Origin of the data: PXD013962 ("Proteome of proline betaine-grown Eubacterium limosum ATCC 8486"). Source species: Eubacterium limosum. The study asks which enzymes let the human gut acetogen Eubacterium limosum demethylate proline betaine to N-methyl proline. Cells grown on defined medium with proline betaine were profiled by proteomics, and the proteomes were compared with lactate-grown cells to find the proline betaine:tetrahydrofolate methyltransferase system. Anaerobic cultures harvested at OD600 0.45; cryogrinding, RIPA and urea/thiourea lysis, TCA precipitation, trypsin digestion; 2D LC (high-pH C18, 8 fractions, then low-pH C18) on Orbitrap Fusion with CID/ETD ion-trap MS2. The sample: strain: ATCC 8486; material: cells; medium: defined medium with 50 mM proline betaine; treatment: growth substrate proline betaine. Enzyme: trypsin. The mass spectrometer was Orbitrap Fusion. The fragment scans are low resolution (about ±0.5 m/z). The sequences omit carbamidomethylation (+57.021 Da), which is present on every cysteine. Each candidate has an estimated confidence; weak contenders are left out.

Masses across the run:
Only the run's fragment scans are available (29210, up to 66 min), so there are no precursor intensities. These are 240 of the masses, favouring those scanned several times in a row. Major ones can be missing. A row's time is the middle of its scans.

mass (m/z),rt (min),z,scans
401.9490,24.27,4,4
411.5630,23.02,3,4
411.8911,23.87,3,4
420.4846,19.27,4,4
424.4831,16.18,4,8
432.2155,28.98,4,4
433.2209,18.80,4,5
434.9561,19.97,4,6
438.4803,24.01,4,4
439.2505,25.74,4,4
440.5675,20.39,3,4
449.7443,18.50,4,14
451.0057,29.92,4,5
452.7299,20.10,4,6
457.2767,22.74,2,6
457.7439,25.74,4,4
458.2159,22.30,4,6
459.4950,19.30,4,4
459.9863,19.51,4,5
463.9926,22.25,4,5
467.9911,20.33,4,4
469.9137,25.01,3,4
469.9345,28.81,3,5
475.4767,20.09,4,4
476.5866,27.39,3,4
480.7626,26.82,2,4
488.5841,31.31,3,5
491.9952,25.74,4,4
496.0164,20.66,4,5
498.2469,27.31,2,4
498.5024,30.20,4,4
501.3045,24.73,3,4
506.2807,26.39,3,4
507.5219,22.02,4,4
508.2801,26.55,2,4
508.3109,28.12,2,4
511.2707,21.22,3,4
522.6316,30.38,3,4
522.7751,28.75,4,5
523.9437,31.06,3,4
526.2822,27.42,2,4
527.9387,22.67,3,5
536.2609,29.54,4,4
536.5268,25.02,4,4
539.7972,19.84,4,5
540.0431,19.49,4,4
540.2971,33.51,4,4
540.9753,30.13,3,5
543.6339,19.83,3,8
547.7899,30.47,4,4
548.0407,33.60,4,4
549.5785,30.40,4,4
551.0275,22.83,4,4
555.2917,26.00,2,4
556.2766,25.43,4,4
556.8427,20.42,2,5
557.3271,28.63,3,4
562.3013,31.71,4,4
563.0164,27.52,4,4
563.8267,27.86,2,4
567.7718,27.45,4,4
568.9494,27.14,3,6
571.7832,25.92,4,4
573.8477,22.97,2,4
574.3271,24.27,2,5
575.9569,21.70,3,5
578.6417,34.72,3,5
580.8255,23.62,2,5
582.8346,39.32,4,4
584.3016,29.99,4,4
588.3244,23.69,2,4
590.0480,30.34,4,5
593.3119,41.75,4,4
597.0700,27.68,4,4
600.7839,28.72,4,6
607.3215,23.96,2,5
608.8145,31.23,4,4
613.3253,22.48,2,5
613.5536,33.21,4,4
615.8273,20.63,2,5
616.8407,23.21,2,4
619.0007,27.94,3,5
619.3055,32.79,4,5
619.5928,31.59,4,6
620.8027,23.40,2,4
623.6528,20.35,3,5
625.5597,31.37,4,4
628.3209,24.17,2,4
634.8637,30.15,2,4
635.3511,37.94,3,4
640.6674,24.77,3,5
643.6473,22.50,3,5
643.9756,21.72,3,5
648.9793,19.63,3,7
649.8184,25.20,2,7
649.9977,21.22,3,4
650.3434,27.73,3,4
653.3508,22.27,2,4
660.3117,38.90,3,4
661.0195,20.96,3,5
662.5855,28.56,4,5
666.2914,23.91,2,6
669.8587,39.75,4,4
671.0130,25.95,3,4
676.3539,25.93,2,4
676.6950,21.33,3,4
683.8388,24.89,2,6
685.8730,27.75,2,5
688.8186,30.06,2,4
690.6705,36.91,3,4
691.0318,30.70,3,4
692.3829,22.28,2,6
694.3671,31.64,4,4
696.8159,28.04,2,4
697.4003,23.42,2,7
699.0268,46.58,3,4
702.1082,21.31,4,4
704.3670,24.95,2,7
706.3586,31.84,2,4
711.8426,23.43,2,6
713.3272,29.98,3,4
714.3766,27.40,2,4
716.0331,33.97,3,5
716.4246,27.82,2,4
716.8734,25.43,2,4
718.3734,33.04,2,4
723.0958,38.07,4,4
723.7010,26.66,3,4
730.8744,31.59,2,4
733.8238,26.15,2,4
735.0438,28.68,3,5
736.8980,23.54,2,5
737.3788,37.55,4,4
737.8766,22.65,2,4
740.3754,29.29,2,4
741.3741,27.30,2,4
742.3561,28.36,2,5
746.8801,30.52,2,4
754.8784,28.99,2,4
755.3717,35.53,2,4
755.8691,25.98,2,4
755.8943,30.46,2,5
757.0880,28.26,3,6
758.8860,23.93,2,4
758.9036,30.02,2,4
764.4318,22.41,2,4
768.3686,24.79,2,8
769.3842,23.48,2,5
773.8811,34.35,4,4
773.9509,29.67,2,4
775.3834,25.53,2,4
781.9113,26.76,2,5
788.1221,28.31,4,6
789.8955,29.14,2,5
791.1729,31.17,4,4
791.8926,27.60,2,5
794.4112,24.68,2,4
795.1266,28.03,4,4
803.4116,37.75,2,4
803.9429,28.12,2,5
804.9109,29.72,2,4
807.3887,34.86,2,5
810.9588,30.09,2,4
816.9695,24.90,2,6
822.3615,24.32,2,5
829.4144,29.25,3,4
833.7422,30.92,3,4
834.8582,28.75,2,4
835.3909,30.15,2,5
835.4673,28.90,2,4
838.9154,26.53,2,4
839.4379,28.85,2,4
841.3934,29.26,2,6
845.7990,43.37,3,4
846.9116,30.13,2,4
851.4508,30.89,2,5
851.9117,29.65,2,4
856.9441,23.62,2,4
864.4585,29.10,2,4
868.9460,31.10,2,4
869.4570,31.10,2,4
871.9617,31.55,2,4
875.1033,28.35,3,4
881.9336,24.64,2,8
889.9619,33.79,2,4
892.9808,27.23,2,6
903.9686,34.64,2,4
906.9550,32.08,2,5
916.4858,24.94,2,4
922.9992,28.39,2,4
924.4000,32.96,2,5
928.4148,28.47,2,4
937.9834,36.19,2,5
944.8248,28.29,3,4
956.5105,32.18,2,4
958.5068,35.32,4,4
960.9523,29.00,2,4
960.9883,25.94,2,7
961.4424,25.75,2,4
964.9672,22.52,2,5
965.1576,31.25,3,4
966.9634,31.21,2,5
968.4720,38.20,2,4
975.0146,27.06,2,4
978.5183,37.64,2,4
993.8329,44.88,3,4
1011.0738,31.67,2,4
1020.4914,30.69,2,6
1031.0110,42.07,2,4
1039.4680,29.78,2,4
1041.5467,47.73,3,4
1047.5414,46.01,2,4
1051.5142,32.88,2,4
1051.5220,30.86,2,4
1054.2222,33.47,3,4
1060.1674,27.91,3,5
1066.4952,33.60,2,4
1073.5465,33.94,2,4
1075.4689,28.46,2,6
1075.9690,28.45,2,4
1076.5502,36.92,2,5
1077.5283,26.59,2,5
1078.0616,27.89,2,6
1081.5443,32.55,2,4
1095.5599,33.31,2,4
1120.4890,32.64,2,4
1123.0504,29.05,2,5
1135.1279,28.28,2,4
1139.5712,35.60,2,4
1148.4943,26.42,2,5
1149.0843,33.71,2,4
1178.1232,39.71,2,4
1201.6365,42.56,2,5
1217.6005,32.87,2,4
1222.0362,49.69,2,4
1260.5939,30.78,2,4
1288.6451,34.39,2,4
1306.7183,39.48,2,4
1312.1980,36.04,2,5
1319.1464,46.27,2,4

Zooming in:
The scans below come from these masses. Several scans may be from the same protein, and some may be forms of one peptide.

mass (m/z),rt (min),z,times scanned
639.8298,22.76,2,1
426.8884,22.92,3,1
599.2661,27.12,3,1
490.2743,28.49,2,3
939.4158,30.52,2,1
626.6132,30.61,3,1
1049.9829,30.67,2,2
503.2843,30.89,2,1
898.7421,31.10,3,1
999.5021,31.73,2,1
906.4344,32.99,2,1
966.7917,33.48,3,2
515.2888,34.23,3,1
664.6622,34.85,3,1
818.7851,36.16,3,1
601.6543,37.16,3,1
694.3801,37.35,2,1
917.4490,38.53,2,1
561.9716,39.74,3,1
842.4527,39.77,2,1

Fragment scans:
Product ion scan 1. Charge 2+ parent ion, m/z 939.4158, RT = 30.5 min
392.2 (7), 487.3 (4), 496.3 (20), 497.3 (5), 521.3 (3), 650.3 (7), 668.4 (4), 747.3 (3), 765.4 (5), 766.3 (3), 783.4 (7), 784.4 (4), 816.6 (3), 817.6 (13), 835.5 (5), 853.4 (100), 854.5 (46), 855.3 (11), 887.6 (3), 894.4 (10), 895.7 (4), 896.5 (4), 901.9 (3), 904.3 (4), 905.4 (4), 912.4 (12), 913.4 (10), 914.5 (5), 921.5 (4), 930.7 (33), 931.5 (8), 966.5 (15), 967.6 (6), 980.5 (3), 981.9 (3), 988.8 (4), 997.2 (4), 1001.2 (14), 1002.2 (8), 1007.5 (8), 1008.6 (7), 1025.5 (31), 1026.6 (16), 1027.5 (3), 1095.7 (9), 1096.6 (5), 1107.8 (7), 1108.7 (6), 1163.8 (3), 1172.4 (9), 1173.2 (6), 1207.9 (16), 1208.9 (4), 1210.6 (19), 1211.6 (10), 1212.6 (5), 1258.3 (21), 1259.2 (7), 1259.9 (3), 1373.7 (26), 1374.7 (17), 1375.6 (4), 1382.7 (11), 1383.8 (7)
Annotated peaks:
mz,ion
496.3,y4
853.4,y7
966.5,y8
1095.7,y9
1210.6,y10
1373.7,y11
817.6,y13++
392.2,b3
668.4,b5
783.4,b6
912.4,b7
1025.5,b8
1382.7,b11
835.5,y7-H2O
487.3,b4-H2O
650.3,b5-H2O
765.4,b6-H2O
894.4,b7-H2O
1007.5,b8-H2O
930.7,p-H2O++
497.3,y4 isotope
784.4,b6 isotope
854.5,y7 isotope
967.6,y8 isotope
1008.6,b8-H2O isotope
1026.6,b8 isotope
1096.6,y9 isotope
1211.6,y10 isotope
1374.7,y11 isotope
1383.8,b11 isotope
Hits:
* EDFIYDEIPMEPHDK | almost certain, 99%

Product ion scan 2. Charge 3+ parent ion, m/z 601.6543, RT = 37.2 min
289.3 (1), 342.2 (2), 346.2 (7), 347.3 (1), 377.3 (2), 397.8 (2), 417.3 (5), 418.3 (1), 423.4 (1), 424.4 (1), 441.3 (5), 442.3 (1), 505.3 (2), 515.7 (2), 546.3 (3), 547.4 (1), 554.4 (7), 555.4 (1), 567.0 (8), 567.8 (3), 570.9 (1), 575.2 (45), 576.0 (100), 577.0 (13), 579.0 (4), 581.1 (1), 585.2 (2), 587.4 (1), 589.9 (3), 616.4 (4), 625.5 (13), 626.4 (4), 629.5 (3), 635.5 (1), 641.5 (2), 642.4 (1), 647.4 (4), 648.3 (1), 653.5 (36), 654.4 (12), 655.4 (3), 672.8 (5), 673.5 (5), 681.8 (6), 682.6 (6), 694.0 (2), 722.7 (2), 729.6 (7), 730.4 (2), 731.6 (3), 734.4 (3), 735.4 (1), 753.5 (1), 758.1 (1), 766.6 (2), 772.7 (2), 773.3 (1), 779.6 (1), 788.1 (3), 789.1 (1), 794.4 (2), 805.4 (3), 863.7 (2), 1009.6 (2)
Annotated peaks:
mz,ion
346.2,y3
417.3,y4
546.3,y5
647.4,y6
397.8,y7++
576.0,y11++
625.5,y12++
681.8,y13++
731.6,y14++
788.1,y15++
441.3,b4
554.4,b5
653.5,b6
579.0,b11++
629.5,b12++
694.0,b13++
729.6,b14++
418.3,y4 isotope
442.3,b4 isotope
547.4,y5 isotope
555.4,b5 isotope
648.3,y6 isotope
654.4,b6 isotope
Hits:
* LDLVLVPGMAFTEAGNR | almost certain, 99%

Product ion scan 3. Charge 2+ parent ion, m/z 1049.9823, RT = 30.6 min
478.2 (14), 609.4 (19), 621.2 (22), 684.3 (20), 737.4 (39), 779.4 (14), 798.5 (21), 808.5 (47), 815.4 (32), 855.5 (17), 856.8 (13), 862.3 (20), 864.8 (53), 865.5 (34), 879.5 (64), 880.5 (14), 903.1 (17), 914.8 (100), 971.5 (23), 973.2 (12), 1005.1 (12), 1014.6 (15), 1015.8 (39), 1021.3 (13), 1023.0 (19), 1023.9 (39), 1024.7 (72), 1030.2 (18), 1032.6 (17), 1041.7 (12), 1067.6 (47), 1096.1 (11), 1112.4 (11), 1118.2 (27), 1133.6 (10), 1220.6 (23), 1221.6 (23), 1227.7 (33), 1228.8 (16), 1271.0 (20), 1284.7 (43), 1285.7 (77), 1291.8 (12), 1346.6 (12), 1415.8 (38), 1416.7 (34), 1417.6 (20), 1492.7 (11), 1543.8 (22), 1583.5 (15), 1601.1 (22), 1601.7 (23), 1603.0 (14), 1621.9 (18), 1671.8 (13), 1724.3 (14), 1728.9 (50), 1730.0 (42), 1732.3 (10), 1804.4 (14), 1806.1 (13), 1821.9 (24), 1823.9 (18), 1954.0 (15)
Annotated peaks:
mz,ion
609.4,y5
737.4,y6
808.5,y7
879.5,y8
1067.6,y10
1227.7,y11
1284.7,y12
1415.8,y13
1543.8,y14
1671.8,y16
1728.9,y17
864.8,y17++
914.8,y18++
684.3,b8
815.4,b9
1032.6,b11
1220.6,b13
1621.9,b17
1821.9,b19
798.5,b9-NH3
855.5,b10-NH3
1014.6,y20++ or b11-H2O
880.5,y8 isotope
1228.8,y11 isotope
1416.7,y13 isotope
1730.0,y17 isotope
Hits:
* ASIVGAGQMGCGMAAQMTVMK | almost certain, 99%

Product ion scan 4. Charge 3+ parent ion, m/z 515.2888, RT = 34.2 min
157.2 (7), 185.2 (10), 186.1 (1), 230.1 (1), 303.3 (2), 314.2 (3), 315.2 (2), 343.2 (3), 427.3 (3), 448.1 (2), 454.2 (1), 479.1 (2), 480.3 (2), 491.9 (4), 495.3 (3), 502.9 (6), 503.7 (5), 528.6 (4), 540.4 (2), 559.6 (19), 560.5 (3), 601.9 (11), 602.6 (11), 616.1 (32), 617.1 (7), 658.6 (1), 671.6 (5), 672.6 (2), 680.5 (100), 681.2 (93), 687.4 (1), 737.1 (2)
Annotated peaks:
mz,ion
303.3,y2
602.6,y5
502.9,y9++
559.6,y10++
616.1,y11++
680.5,y12++
737.1,y13++
185.2,b2
314.2,b3
427.3,b4
540.4,b5
528.6,b10++
Hits:
* ALELLDMVGLADKR | almost certain, 99%

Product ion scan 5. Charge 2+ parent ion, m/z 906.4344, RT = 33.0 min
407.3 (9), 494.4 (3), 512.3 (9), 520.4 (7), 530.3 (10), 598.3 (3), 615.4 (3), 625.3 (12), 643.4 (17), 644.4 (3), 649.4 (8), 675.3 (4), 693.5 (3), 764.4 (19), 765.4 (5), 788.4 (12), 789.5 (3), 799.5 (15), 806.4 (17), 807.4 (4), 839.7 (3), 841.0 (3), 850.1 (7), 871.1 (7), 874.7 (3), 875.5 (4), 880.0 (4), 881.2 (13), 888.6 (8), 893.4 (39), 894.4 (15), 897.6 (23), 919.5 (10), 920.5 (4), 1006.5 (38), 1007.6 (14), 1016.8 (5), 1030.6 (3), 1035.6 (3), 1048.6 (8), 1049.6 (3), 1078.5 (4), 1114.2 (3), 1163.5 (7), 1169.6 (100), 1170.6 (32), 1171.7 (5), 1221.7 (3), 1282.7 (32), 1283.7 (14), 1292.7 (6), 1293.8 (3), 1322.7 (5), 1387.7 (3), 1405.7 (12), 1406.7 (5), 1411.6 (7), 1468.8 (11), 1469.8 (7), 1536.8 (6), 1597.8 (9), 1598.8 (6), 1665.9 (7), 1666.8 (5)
Annotated peaks:
mz,ion
407.3,y3
520.4,y4
649.4,y5
764.4,y6
893.4,y7
1006.5,y8
1169.6,y9
1282.7,y10
1411.6,y11
1468.8,y12
1597.8,y13
799.5,y13++
850.1,y14++
530.3,b5
643.4,b6
806.4,b7
919.5,b8
1048.6,b9
1163.5,b10
1292.7,b11
1405.7,b12
1536.8,b13
1665.9,b14
875.5,y7-H2O
512.3,b5-H2O
625.3,b6-H2O
788.4,b7-H2O
1030.6,b9-H2O
1387.7,b12-H2O
615.4,a6
897.6,p-H2O++
644.4,b6 isotope
765.4,y6 isotope
789.5,b7-H2O isotope
807.4,b7 isotope
894.4,y7 isotope
920.5,b8 isotope
1007.6,y8 isotope
1049.6,b9 isotope
1170.6,y9 isotope
1283.7,y10 isotope
1293.8,b11 isotope
1406.7,b12 isotope
1469.8,y12 isotope
1598.8,y13 isotope
1666.8,b14 isotope
Hits:
* ITEGEIYIEDELMEK | almost certain, 99%

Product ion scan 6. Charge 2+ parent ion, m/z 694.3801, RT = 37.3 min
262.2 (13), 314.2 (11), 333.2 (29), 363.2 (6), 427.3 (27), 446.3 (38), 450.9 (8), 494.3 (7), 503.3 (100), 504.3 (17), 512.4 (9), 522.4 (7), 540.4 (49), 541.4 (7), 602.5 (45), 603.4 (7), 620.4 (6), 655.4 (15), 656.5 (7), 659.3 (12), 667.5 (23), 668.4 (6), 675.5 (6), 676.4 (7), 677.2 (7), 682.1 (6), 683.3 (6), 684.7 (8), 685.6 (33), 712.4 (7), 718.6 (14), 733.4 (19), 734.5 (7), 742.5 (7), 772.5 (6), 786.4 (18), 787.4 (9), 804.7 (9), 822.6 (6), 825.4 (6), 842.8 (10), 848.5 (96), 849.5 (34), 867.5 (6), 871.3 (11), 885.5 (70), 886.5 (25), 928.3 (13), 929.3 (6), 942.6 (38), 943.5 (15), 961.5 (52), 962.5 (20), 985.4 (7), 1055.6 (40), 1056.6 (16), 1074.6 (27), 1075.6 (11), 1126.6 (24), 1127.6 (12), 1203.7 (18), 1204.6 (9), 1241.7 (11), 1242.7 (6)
Against scan 4, this peptide measures about 156.10 Da lighter. Recurring here: scan 4's b3, b4 and b5. Shifted by that mass: that scan's y5 to 446.3 (y4 here).
Annotated peaks:
mz,ion
262.2,y2
333.2,y3
446.3,y4
503.3,y5
602.5,y6
733.4,y7
848.5,y8
961.5,y9
1074.6,y10
1203.7,y11
314.2,b3
427.3,b4
540.4,b5
655.4,b6
786.4,b7
885.5,b8
942.6,b9
1055.6,b10
1126.6,b11
1241.7,b12
522.4,b5-H2O
867.5,b8-H2O
512.4,a5
685.6,p-H2O++
504.3,y5 isotope
541.4,b5 isotope
603.4,y6 isotope
656.5,b6 isotope
734.5,y7 isotope
787.4,b7 isotope
849.5,y8 isotope
886.5,b8 isotope
962.5,y9 isotope
1075.6,y10 isotope
1127.6,b11 isotope
1204.6,y11 isotope
1242.7,b12 isotope
Hits:
* ALELLDMVGLADK | almost certain, 99%

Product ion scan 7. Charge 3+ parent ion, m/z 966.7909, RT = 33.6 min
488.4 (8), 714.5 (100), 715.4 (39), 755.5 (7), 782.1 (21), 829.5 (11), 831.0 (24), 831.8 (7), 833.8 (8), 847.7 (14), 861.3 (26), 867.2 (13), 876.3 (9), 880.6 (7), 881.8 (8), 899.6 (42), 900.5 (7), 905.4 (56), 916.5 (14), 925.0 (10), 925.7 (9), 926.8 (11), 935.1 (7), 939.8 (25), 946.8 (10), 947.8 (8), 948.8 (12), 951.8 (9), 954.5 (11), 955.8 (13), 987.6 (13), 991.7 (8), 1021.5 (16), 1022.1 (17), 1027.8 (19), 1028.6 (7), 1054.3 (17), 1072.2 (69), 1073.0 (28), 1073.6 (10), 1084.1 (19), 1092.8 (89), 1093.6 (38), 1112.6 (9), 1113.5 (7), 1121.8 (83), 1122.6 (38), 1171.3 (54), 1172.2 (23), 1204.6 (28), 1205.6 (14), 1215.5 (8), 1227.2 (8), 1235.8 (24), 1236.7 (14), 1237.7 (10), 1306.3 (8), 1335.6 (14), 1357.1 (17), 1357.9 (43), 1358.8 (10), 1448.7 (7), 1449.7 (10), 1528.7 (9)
Annotated peaks:
mz,ion
488.4,y4
714.5,y6
829.5,y7
916.5,y8
987.6,y9
1204.6,y11
1335.6,y12
831.0,y15++
899.6,y16++
1021.5,y18++
1072.2,y19++
1121.8,y20++
1171.3,y21++
1235.8,y22++
1357.1,y24++
905.4,y24+++
755.5,b7
782.1,b14++
847.7,b15++
876.3,b16++
991.7,b18++
1092.8,b20++
955.8,b17++ or y17-H2O++
715.4,y6 isotope
Hits:
* AIDQEVVTLMHSTHMGCASDPESILR picked at isotope +1 | highly likely, 90%

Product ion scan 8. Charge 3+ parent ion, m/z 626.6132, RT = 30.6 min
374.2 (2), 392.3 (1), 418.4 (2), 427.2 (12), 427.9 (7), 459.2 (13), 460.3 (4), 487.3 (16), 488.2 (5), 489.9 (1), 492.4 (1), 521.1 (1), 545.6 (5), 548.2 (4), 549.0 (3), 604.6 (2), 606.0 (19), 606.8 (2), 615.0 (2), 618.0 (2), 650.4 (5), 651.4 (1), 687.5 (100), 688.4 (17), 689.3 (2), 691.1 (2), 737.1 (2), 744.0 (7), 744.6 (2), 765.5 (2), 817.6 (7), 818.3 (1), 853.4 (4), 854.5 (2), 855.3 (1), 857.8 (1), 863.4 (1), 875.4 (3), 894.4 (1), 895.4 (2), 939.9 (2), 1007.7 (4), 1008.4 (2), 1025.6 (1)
Annotated peaks:
mz,ion
853.4,y7
427.2,y7++
548.2,y9++
606.0,y10++
687.5,y11++
744.0,y12++
817.6,y13++
487.3,b4-H2O
650.4,b5-H2O
488.2,b4-H2O isotope
651.4,b5-H2O isotope
854.5,y7 isotope
Hits:
* EDFIYDEIPMEPHDK | highly likely, 90%

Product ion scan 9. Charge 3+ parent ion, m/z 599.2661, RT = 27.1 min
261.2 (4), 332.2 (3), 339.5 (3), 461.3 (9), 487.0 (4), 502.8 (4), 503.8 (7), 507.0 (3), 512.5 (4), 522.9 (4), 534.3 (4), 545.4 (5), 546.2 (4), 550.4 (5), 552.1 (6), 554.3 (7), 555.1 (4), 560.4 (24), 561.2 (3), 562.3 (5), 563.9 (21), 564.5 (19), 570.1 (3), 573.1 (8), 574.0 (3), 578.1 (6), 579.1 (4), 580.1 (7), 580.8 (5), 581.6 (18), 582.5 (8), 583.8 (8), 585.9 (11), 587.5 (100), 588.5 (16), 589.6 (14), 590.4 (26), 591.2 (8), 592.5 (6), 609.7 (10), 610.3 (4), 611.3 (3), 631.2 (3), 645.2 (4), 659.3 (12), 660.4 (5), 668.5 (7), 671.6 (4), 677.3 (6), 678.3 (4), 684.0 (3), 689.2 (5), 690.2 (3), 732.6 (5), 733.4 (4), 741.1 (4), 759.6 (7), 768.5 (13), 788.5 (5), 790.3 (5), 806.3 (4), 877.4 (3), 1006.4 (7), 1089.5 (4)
Annotated peaks:
mz,ion
261.2,y2
332.2,y3
461.3,y4
590.4,y5
689.2,y6
790.3,y7
609.7,y11++
578.1,b5
677.3,b6
806.3,b7
877.4,b8
1006.4,b9
768.5,b14++
560.4,y10++ or b5-H2O
659.3,b6-H2O or b12-H2O++
591.2,y5 isotope
Hits:
* EGEDFVEAETVEEANK | almost certain, 99%

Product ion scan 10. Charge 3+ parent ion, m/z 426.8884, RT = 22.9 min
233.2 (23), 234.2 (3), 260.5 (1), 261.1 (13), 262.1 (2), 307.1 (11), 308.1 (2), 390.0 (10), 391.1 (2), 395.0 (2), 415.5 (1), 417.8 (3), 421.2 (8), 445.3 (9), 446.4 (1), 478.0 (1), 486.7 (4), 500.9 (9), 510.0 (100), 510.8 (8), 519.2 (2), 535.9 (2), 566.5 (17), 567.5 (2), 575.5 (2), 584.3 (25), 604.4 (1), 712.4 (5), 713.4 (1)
Annotated peaks:
mz,ion
307.1,y2
445.3,y7++
510.0,y8++
566.5,y9++
261.1,b2
486.7,b8++
500.9,y8-H2O++
233.2,a2
421.2,p-H2O+++
Hits:
* FLETIRPDCK | almost certain, 99%

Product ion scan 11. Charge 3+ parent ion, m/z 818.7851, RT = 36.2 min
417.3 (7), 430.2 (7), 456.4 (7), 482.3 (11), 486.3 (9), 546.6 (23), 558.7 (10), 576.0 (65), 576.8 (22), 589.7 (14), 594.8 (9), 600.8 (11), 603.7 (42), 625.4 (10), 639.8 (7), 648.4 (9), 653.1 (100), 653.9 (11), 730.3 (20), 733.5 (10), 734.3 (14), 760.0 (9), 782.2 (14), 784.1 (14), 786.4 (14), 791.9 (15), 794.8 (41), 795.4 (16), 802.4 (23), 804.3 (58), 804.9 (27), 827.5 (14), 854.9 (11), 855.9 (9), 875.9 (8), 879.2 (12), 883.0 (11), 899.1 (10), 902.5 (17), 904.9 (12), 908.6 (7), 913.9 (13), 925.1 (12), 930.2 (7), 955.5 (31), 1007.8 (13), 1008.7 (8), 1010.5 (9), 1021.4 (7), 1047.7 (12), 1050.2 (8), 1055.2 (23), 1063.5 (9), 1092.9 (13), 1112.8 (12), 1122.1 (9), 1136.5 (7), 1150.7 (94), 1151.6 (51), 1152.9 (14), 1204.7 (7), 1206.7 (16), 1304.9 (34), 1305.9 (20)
Relative to scan 2, the neutral mass is about 651.39 Da heavier. Recurring here: scan 2's y4, y5, y11++ and y12++. Shifted by that mass, divided by the ion's charge: that scan's b4 to 1092.9 (b10 here), b6 to 1304.9 (b12 here), b11++ to 904.9 (b17++ here), b12++ to 955.5 (b18++ here), b14++ to 1055.2 (b20++ here).
Annotated peaks:
mz,ion
417.3,y4
546.6,y5
794.8,y7
1150.7,y11
576.0,y11++
625.4,y12++
1092.9,b10
603.7,b11++
1304.9,b12
653.1,b12++
730.3,b14++
904.9,b17++
955.5,b18++
1055.2,b20++
594.8,b11-H2O++
1151.6,y11 isotope
1305.9,b12 isotope
Hits:
* VVVPEKLDLVLVPGMAFTEAGNR | highly likely, 90%

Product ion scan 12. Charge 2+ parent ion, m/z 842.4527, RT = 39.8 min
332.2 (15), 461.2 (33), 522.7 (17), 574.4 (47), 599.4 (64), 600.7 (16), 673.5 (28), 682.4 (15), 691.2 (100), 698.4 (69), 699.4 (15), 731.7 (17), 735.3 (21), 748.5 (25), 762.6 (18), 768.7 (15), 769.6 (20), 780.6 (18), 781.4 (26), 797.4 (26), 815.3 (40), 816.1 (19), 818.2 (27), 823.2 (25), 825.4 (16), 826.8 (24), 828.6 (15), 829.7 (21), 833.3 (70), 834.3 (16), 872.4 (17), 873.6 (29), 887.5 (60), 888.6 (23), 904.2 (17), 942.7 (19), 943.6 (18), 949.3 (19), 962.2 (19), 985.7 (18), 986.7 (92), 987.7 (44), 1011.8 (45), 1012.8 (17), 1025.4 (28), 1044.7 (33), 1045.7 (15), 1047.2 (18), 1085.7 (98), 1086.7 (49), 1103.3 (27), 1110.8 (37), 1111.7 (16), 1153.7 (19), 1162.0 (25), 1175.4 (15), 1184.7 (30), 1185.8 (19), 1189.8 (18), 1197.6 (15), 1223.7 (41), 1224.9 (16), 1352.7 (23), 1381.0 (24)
Annotated peaks:
mz,ion
332.2,y3
461.2,y4
574.4,y5
673.5,y6
887.5,y8
986.7,y9
1085.7,y10
1184.7,y11
1381.0,y13
691.2,y13++
748.5,y14++
599.4,b6
698.4,b7
797.4,b8
1223.7,b12
1352.7,b13
833.3,p-H2O++
699.4,b7 isotope
888.6,y8 isotope
987.7,y9 isotope
1086.7,y10 isotope
1185.8,y11 isotope
1224.9,b12 isotope
Hits:
* GMDPVVVVDVVLENAK | almost certain, 99%

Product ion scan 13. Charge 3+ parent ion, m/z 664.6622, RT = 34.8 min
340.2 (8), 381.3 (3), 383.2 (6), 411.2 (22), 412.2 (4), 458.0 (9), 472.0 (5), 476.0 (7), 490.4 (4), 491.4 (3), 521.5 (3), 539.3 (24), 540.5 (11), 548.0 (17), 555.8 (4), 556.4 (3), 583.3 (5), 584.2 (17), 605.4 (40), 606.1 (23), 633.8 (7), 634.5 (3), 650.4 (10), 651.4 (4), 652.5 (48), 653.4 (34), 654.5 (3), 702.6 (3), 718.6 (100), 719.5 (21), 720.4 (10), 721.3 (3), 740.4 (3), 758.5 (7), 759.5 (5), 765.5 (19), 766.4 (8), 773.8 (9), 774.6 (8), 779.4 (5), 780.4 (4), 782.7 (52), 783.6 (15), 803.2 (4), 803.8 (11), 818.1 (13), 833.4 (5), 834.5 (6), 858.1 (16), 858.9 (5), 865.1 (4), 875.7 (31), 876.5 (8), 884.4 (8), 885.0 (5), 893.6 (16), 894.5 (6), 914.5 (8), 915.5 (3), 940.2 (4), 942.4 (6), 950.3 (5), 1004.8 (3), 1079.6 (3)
Annotated peaks:
mz,ion
381.3,y3
583.3,y5
833.4,y7
548.0,y9++
605.4,y10++
718.6,y12++
782.7,y13++
818.1,y14++
875.7,y15++
584.2,y15+++
340.2,b3-H2O
411.2,b4-H2O
765.5,b7-H2O
412.2,b4-H2O isotope
Hits:
* EIDAQIIDNFIHSDAYK | almost certain, 99%

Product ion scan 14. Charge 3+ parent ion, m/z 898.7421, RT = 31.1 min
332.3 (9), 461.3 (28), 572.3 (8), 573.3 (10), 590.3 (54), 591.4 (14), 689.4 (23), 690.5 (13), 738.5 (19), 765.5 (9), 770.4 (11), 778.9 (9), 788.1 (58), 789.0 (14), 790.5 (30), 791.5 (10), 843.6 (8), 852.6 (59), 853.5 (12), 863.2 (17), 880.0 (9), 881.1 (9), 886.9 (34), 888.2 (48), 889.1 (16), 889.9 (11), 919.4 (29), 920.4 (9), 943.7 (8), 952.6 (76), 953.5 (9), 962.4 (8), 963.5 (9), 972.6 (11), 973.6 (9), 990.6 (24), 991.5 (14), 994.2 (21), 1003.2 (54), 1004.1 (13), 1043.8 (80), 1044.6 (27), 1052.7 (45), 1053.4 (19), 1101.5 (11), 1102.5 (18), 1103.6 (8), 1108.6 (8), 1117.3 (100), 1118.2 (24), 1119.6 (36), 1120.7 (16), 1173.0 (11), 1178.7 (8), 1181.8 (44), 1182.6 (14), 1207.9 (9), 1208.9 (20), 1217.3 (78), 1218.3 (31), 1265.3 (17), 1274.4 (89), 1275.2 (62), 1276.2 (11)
Annotated peaks:
mz,ion
332.3,y3
461.3,y4
590.3,y5
689.4,y6
790.5,y7
919.4,y8
990.6,y9
1119.6,y10
962.4,y17++
770.4,b7
738.5,b13++
788.1,b14++
852.6,b15++
888.2,b16++
952.6,b17++
1003.2,b18++
1052.7,b19++
1117.3,b20++
1181.8,b21++
1217.3,b22++
1274.4,b23++
572.3,y5-H2O
573.3,y5-NH3
1102.5,y10-NH3
778.9,b14-H2O++
843.6,b15-H2O++
943.7,b17-H2O++
994.2,b18-H2O++
1265.3,b23-H2O++
1043.8,b19-H2O++ or y18++
591.4,y5 isotope
690.5,y6 isotope
791.5,y7 isotope
920.4,y8 isotope
991.5,y9 isotope
1103.6,y10-NH3 isotope
1120.7,y10 isotope
Hits:
* AYLDSGYKEGEDFVEAETVEEANK picked at isotope +1 | almost certain, 99%

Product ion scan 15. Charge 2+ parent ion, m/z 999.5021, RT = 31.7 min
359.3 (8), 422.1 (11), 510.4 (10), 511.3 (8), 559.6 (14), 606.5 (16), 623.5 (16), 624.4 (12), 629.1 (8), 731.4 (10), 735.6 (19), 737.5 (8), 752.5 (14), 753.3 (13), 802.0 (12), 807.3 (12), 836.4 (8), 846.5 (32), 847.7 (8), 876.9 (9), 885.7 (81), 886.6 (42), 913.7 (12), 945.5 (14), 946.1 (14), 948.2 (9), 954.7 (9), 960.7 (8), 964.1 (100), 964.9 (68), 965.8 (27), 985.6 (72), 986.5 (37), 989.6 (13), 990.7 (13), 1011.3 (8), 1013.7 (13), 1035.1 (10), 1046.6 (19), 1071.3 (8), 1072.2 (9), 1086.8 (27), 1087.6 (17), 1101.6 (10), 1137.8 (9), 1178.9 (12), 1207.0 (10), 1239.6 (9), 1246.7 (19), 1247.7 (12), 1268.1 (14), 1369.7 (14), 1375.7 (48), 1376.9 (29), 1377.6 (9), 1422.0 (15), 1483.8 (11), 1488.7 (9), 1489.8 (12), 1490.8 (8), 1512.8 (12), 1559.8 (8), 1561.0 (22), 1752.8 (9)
Annotated peaks:
mz,ion
359.3,y3
559.6,y5
985.6,y9
1086.8,y10
1246.7,y11
1375.7,y12
1488.7,y13
1559.8,y14
885.7,y16++
510.4,b5
623.5,b6
752.5,b7
1013.7,b9
1239.6,b11
606.5,b6-NH3
735.6,b7-NH3
990.7,p-H2O++
986.5,y9 isotope
1087.6,y10 isotope
1247.7,y11 isotope
1376.9,y12 isotope
Hits:
* NNPLALECTPETVAEIAR | almost certain, 99%

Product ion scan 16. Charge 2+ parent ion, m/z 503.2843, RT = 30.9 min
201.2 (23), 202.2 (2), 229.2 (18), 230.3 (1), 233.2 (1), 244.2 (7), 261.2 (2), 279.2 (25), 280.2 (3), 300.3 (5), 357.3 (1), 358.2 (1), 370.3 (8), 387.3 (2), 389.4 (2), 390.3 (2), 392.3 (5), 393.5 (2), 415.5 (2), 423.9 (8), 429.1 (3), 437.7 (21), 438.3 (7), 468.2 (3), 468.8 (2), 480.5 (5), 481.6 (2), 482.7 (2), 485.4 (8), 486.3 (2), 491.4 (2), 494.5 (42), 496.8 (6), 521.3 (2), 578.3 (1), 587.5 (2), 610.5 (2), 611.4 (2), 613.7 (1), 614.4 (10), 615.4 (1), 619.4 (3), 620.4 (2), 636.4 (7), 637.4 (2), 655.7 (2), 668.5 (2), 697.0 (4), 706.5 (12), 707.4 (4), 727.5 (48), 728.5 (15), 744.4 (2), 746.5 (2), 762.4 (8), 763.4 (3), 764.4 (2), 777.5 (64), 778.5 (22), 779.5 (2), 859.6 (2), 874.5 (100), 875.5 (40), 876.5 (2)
Annotated peaks:
mz,ion
279.2,y2
392.3,y3
636.4,y5
370.3,b3
485.4,b4
614.4,b5
727.5,b6
874.5,b7
437.7,b7++
859.6,y7-H2O
468.2,b4-NH3
494.5,p-H2O++
486.3,b4 isotope
615.4,b5 isotope
637.4,y5 isotope
728.5,b6 isotope
875.5,b7 isotope
Hits:
* KLQDELFI | almost certain, 99%

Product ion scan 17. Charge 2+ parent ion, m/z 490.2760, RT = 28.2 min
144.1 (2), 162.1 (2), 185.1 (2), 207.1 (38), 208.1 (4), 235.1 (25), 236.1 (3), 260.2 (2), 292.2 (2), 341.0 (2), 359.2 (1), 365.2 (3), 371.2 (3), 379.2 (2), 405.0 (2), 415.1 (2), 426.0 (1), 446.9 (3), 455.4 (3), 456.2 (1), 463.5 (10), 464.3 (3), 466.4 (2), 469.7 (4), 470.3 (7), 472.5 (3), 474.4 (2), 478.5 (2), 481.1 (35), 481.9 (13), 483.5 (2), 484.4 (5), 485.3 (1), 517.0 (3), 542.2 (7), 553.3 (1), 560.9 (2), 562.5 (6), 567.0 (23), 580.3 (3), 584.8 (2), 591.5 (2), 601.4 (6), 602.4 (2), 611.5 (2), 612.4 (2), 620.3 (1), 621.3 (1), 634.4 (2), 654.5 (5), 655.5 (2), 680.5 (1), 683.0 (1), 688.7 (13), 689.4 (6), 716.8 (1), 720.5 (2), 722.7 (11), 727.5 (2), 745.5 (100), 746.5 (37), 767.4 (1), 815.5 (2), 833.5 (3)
Annotated peaks:
mz,ion
260.2,y2
601.4,y5
745.5,y7
446.9,y8++
235.1,b2
292.2,b3
379.2,b4
833.5,b8
470.3,y4-H2O
727.5,y7-H2O
207.1,a2
464.3,a5
481.1,p-H2O++
602.4,y5 isotope
746.5,y7 isotope
Hits:
* SFGSLEVLK | almost certain, 99%

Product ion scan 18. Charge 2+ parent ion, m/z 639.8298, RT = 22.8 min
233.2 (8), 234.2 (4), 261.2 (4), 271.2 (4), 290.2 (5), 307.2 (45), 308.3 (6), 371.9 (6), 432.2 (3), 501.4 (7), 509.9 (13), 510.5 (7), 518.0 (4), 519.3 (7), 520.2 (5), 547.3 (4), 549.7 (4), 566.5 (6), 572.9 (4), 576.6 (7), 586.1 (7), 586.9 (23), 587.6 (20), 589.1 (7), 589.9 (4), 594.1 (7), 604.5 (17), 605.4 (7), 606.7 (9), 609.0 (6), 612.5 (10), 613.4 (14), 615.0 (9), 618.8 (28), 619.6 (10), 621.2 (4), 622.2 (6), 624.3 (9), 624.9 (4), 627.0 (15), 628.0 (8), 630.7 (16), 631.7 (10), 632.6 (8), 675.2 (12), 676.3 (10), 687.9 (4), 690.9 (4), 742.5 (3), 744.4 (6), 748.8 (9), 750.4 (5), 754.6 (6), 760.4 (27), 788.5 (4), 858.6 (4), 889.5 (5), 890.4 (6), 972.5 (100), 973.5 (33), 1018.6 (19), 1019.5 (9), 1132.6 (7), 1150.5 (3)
The same neutral mass as scan 10, at another charge and at about the same time. The peaks in common include scan 10's b2, y2, y8++ and y9++.
Annotated peaks:
mz,ion
307.2,y2
519.3,y4
675.2,y5
788.5,y6
889.5,y7
1018.6,y8
509.9,y8++
566.5,y9++
261.2,b2
604.5,b5
760.4,b6
972.5,b8
1132.6,b9
290.2,y2-NH3
742.5,b6-H2O
233.2,a2
630.7,p-H2O++
605.4,b5 isotope
973.5,b8 isotope
1019.5,y8 isotope
Hits:
* FLETIRPDCK | almost certain, 99%

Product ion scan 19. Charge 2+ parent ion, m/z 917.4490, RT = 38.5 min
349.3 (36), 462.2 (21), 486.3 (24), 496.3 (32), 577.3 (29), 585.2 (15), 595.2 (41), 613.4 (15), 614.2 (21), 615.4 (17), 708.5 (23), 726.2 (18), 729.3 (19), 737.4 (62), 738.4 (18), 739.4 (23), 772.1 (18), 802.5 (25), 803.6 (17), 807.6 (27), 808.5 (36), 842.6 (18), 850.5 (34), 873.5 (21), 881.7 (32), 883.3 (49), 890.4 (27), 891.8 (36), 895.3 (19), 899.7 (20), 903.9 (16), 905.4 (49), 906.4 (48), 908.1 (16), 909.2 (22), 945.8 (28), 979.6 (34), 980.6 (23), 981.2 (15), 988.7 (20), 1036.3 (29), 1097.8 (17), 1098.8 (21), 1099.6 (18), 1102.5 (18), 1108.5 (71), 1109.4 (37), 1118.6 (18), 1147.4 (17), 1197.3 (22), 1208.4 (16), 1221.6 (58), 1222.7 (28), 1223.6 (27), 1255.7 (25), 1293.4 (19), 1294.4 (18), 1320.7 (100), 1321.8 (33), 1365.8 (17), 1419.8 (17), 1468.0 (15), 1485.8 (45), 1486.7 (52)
Annotated peaks: -
Hits: unassigned

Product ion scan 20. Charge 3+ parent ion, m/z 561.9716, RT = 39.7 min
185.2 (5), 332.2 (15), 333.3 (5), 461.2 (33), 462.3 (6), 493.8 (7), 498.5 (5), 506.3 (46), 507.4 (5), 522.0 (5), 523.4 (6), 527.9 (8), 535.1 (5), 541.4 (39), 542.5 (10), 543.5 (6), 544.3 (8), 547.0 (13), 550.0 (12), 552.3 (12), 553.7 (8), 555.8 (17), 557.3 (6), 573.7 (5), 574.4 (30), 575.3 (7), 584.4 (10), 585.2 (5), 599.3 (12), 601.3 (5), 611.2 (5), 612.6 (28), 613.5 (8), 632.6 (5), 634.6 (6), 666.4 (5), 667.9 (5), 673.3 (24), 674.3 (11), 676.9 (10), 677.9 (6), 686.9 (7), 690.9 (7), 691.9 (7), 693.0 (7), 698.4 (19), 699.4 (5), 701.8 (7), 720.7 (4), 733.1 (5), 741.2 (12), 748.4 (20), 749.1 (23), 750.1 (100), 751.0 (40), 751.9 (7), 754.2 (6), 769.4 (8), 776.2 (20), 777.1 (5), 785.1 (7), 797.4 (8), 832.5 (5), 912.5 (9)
The same neutral mass as scan 12, at another charge and at about the same time. Shared peaks include that scan's b7, b8, y3, y4, y5, y6, y13++ and y14++.
Annotated peaks:
mz,ion
332.2,y3
461.2,y4
574.4,y5
673.3,y6
493.8,y9++
690.9,y13++
748.4,y14++
599.3,b6
698.4,b7
797.4,b8
912.5,b9
506.3,b10++
555.8,b11++
612.6,b12++
676.9,b13++
769.4,b15++
557.3,y5-NH3
547.0,b11-H2O++
462.3,y4 isotope
575.3,y5 isotope
674.3,y6 isotope
699.4,b7 isotope
Hits:
* GMDPVVVVDVVLENAK | almost certain, 99%

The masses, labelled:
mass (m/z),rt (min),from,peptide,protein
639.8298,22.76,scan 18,FLETIRPDCK,5-formyltetrahydrofolate cyclo-ligase (A0AAC9QR72)
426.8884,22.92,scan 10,FLETIRPDCK,5-formyltetrahydrofolate cyclo-ligase (A0AAC9QR72)
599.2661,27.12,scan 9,EGEDFVEAETVEEANK,NAD(P)-dependent oxidoreductase (A0ABT5UM28)
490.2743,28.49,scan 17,SFGSLEVLK,Amino acid ABC transporter ATP-binding protein (A0ABT5UJH8)
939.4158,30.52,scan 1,EDFIYDEIPMEPHDK,5-formyltetrahydrofolate cyclo-ligase (A0AAC9QR72)
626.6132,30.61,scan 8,EDFIYDEIPMEPHDK,5-formyltetrahydrofolate cyclo-ligase (A0AAC9QR72)
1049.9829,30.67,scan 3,ASIVGAGQMGCGMAAQMTVMK,NAD(P)-dependent oxidoreductase (A0ABT5UM28)
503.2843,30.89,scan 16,KLQDELFI,NAD(P)-dependent oxidoreductase (A0ABT5UM28)
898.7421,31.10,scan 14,AYLDSGYKEGEDFVEAETVEEANK picked at isotope +1,NAD(P)-dependent oxidoreductase (A0ABT5UM28)
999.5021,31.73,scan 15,NNPLALECTPETVAEIAR,NAD(P)-dependent oxidoreductase (A0ABT5UM28)
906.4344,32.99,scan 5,ITEGEIYIEDELMEK,Amino acid ABC transporter ATP-binding protein (A0ABT5UJH8)
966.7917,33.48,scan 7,AIDQEVVTLMHSTHMGCASDPESILR picked at isotope +1,cooS
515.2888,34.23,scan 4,ALELLDMVGLADKR,Amino acid ABC transporter ATP-binding protein (A0ABT5UJH8)
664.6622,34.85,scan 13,EIDAQIIDNFIHSDAYK,5-formyltetrahydrofolate cyclo-ligase (A0AAC9QR72)
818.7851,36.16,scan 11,VVVPEKLDLVLVPGMAFTEAGNR,5-formyltetrahydrofolate cyclo-ligase (A0AAC9QR72)
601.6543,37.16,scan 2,LDLVLVPGMAFTEAGNR,5-formyltetrahydrofolate cyclo-ligase (A0AAC9QR72)
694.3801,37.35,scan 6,ALELLDMVGLADK,Amino acid ABC transporter ATP-binding protein (A0ABT5UJH8)
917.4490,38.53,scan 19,unassigned,-
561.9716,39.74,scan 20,GMDPVVVVDVVLENAK,NAD(P)-dependent oxidoreductase (A0ABT5UM28)
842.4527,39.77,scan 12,GMDPVVVVDVVLENAK,NAD(P)-dependent oxidoreductase (A0ABT5UM28)

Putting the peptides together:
- Scans 1, 2, 8, 10, 11, 13 and 18: 5 peptides of 5-formyltetrahydrofolate cyclo-ligase (B2M23_00235, A0AAC9QR72). These scans cover residues 21-37, 109-131, 142-151 and 158-172 of its 187 residues.
- Scans 3, 9, 12, 14, 15, 16 and 20: 6 peptides of NAD(P)-dependent oxidoreductase (PTZ04_06920, A0ABT5UM28). These scans cover residues 20-56, 58-81, 189-206 and 426-433 of its 433 residues.
- Scans 4, 5, 6 and 17: 4 peptides of Amino acid ABC transporter ATP-binding protein (PTZ04_02140, A0ABT5UJH8). These scans cover residues 12-20, 55-69 and 129-142 of its 252 residues.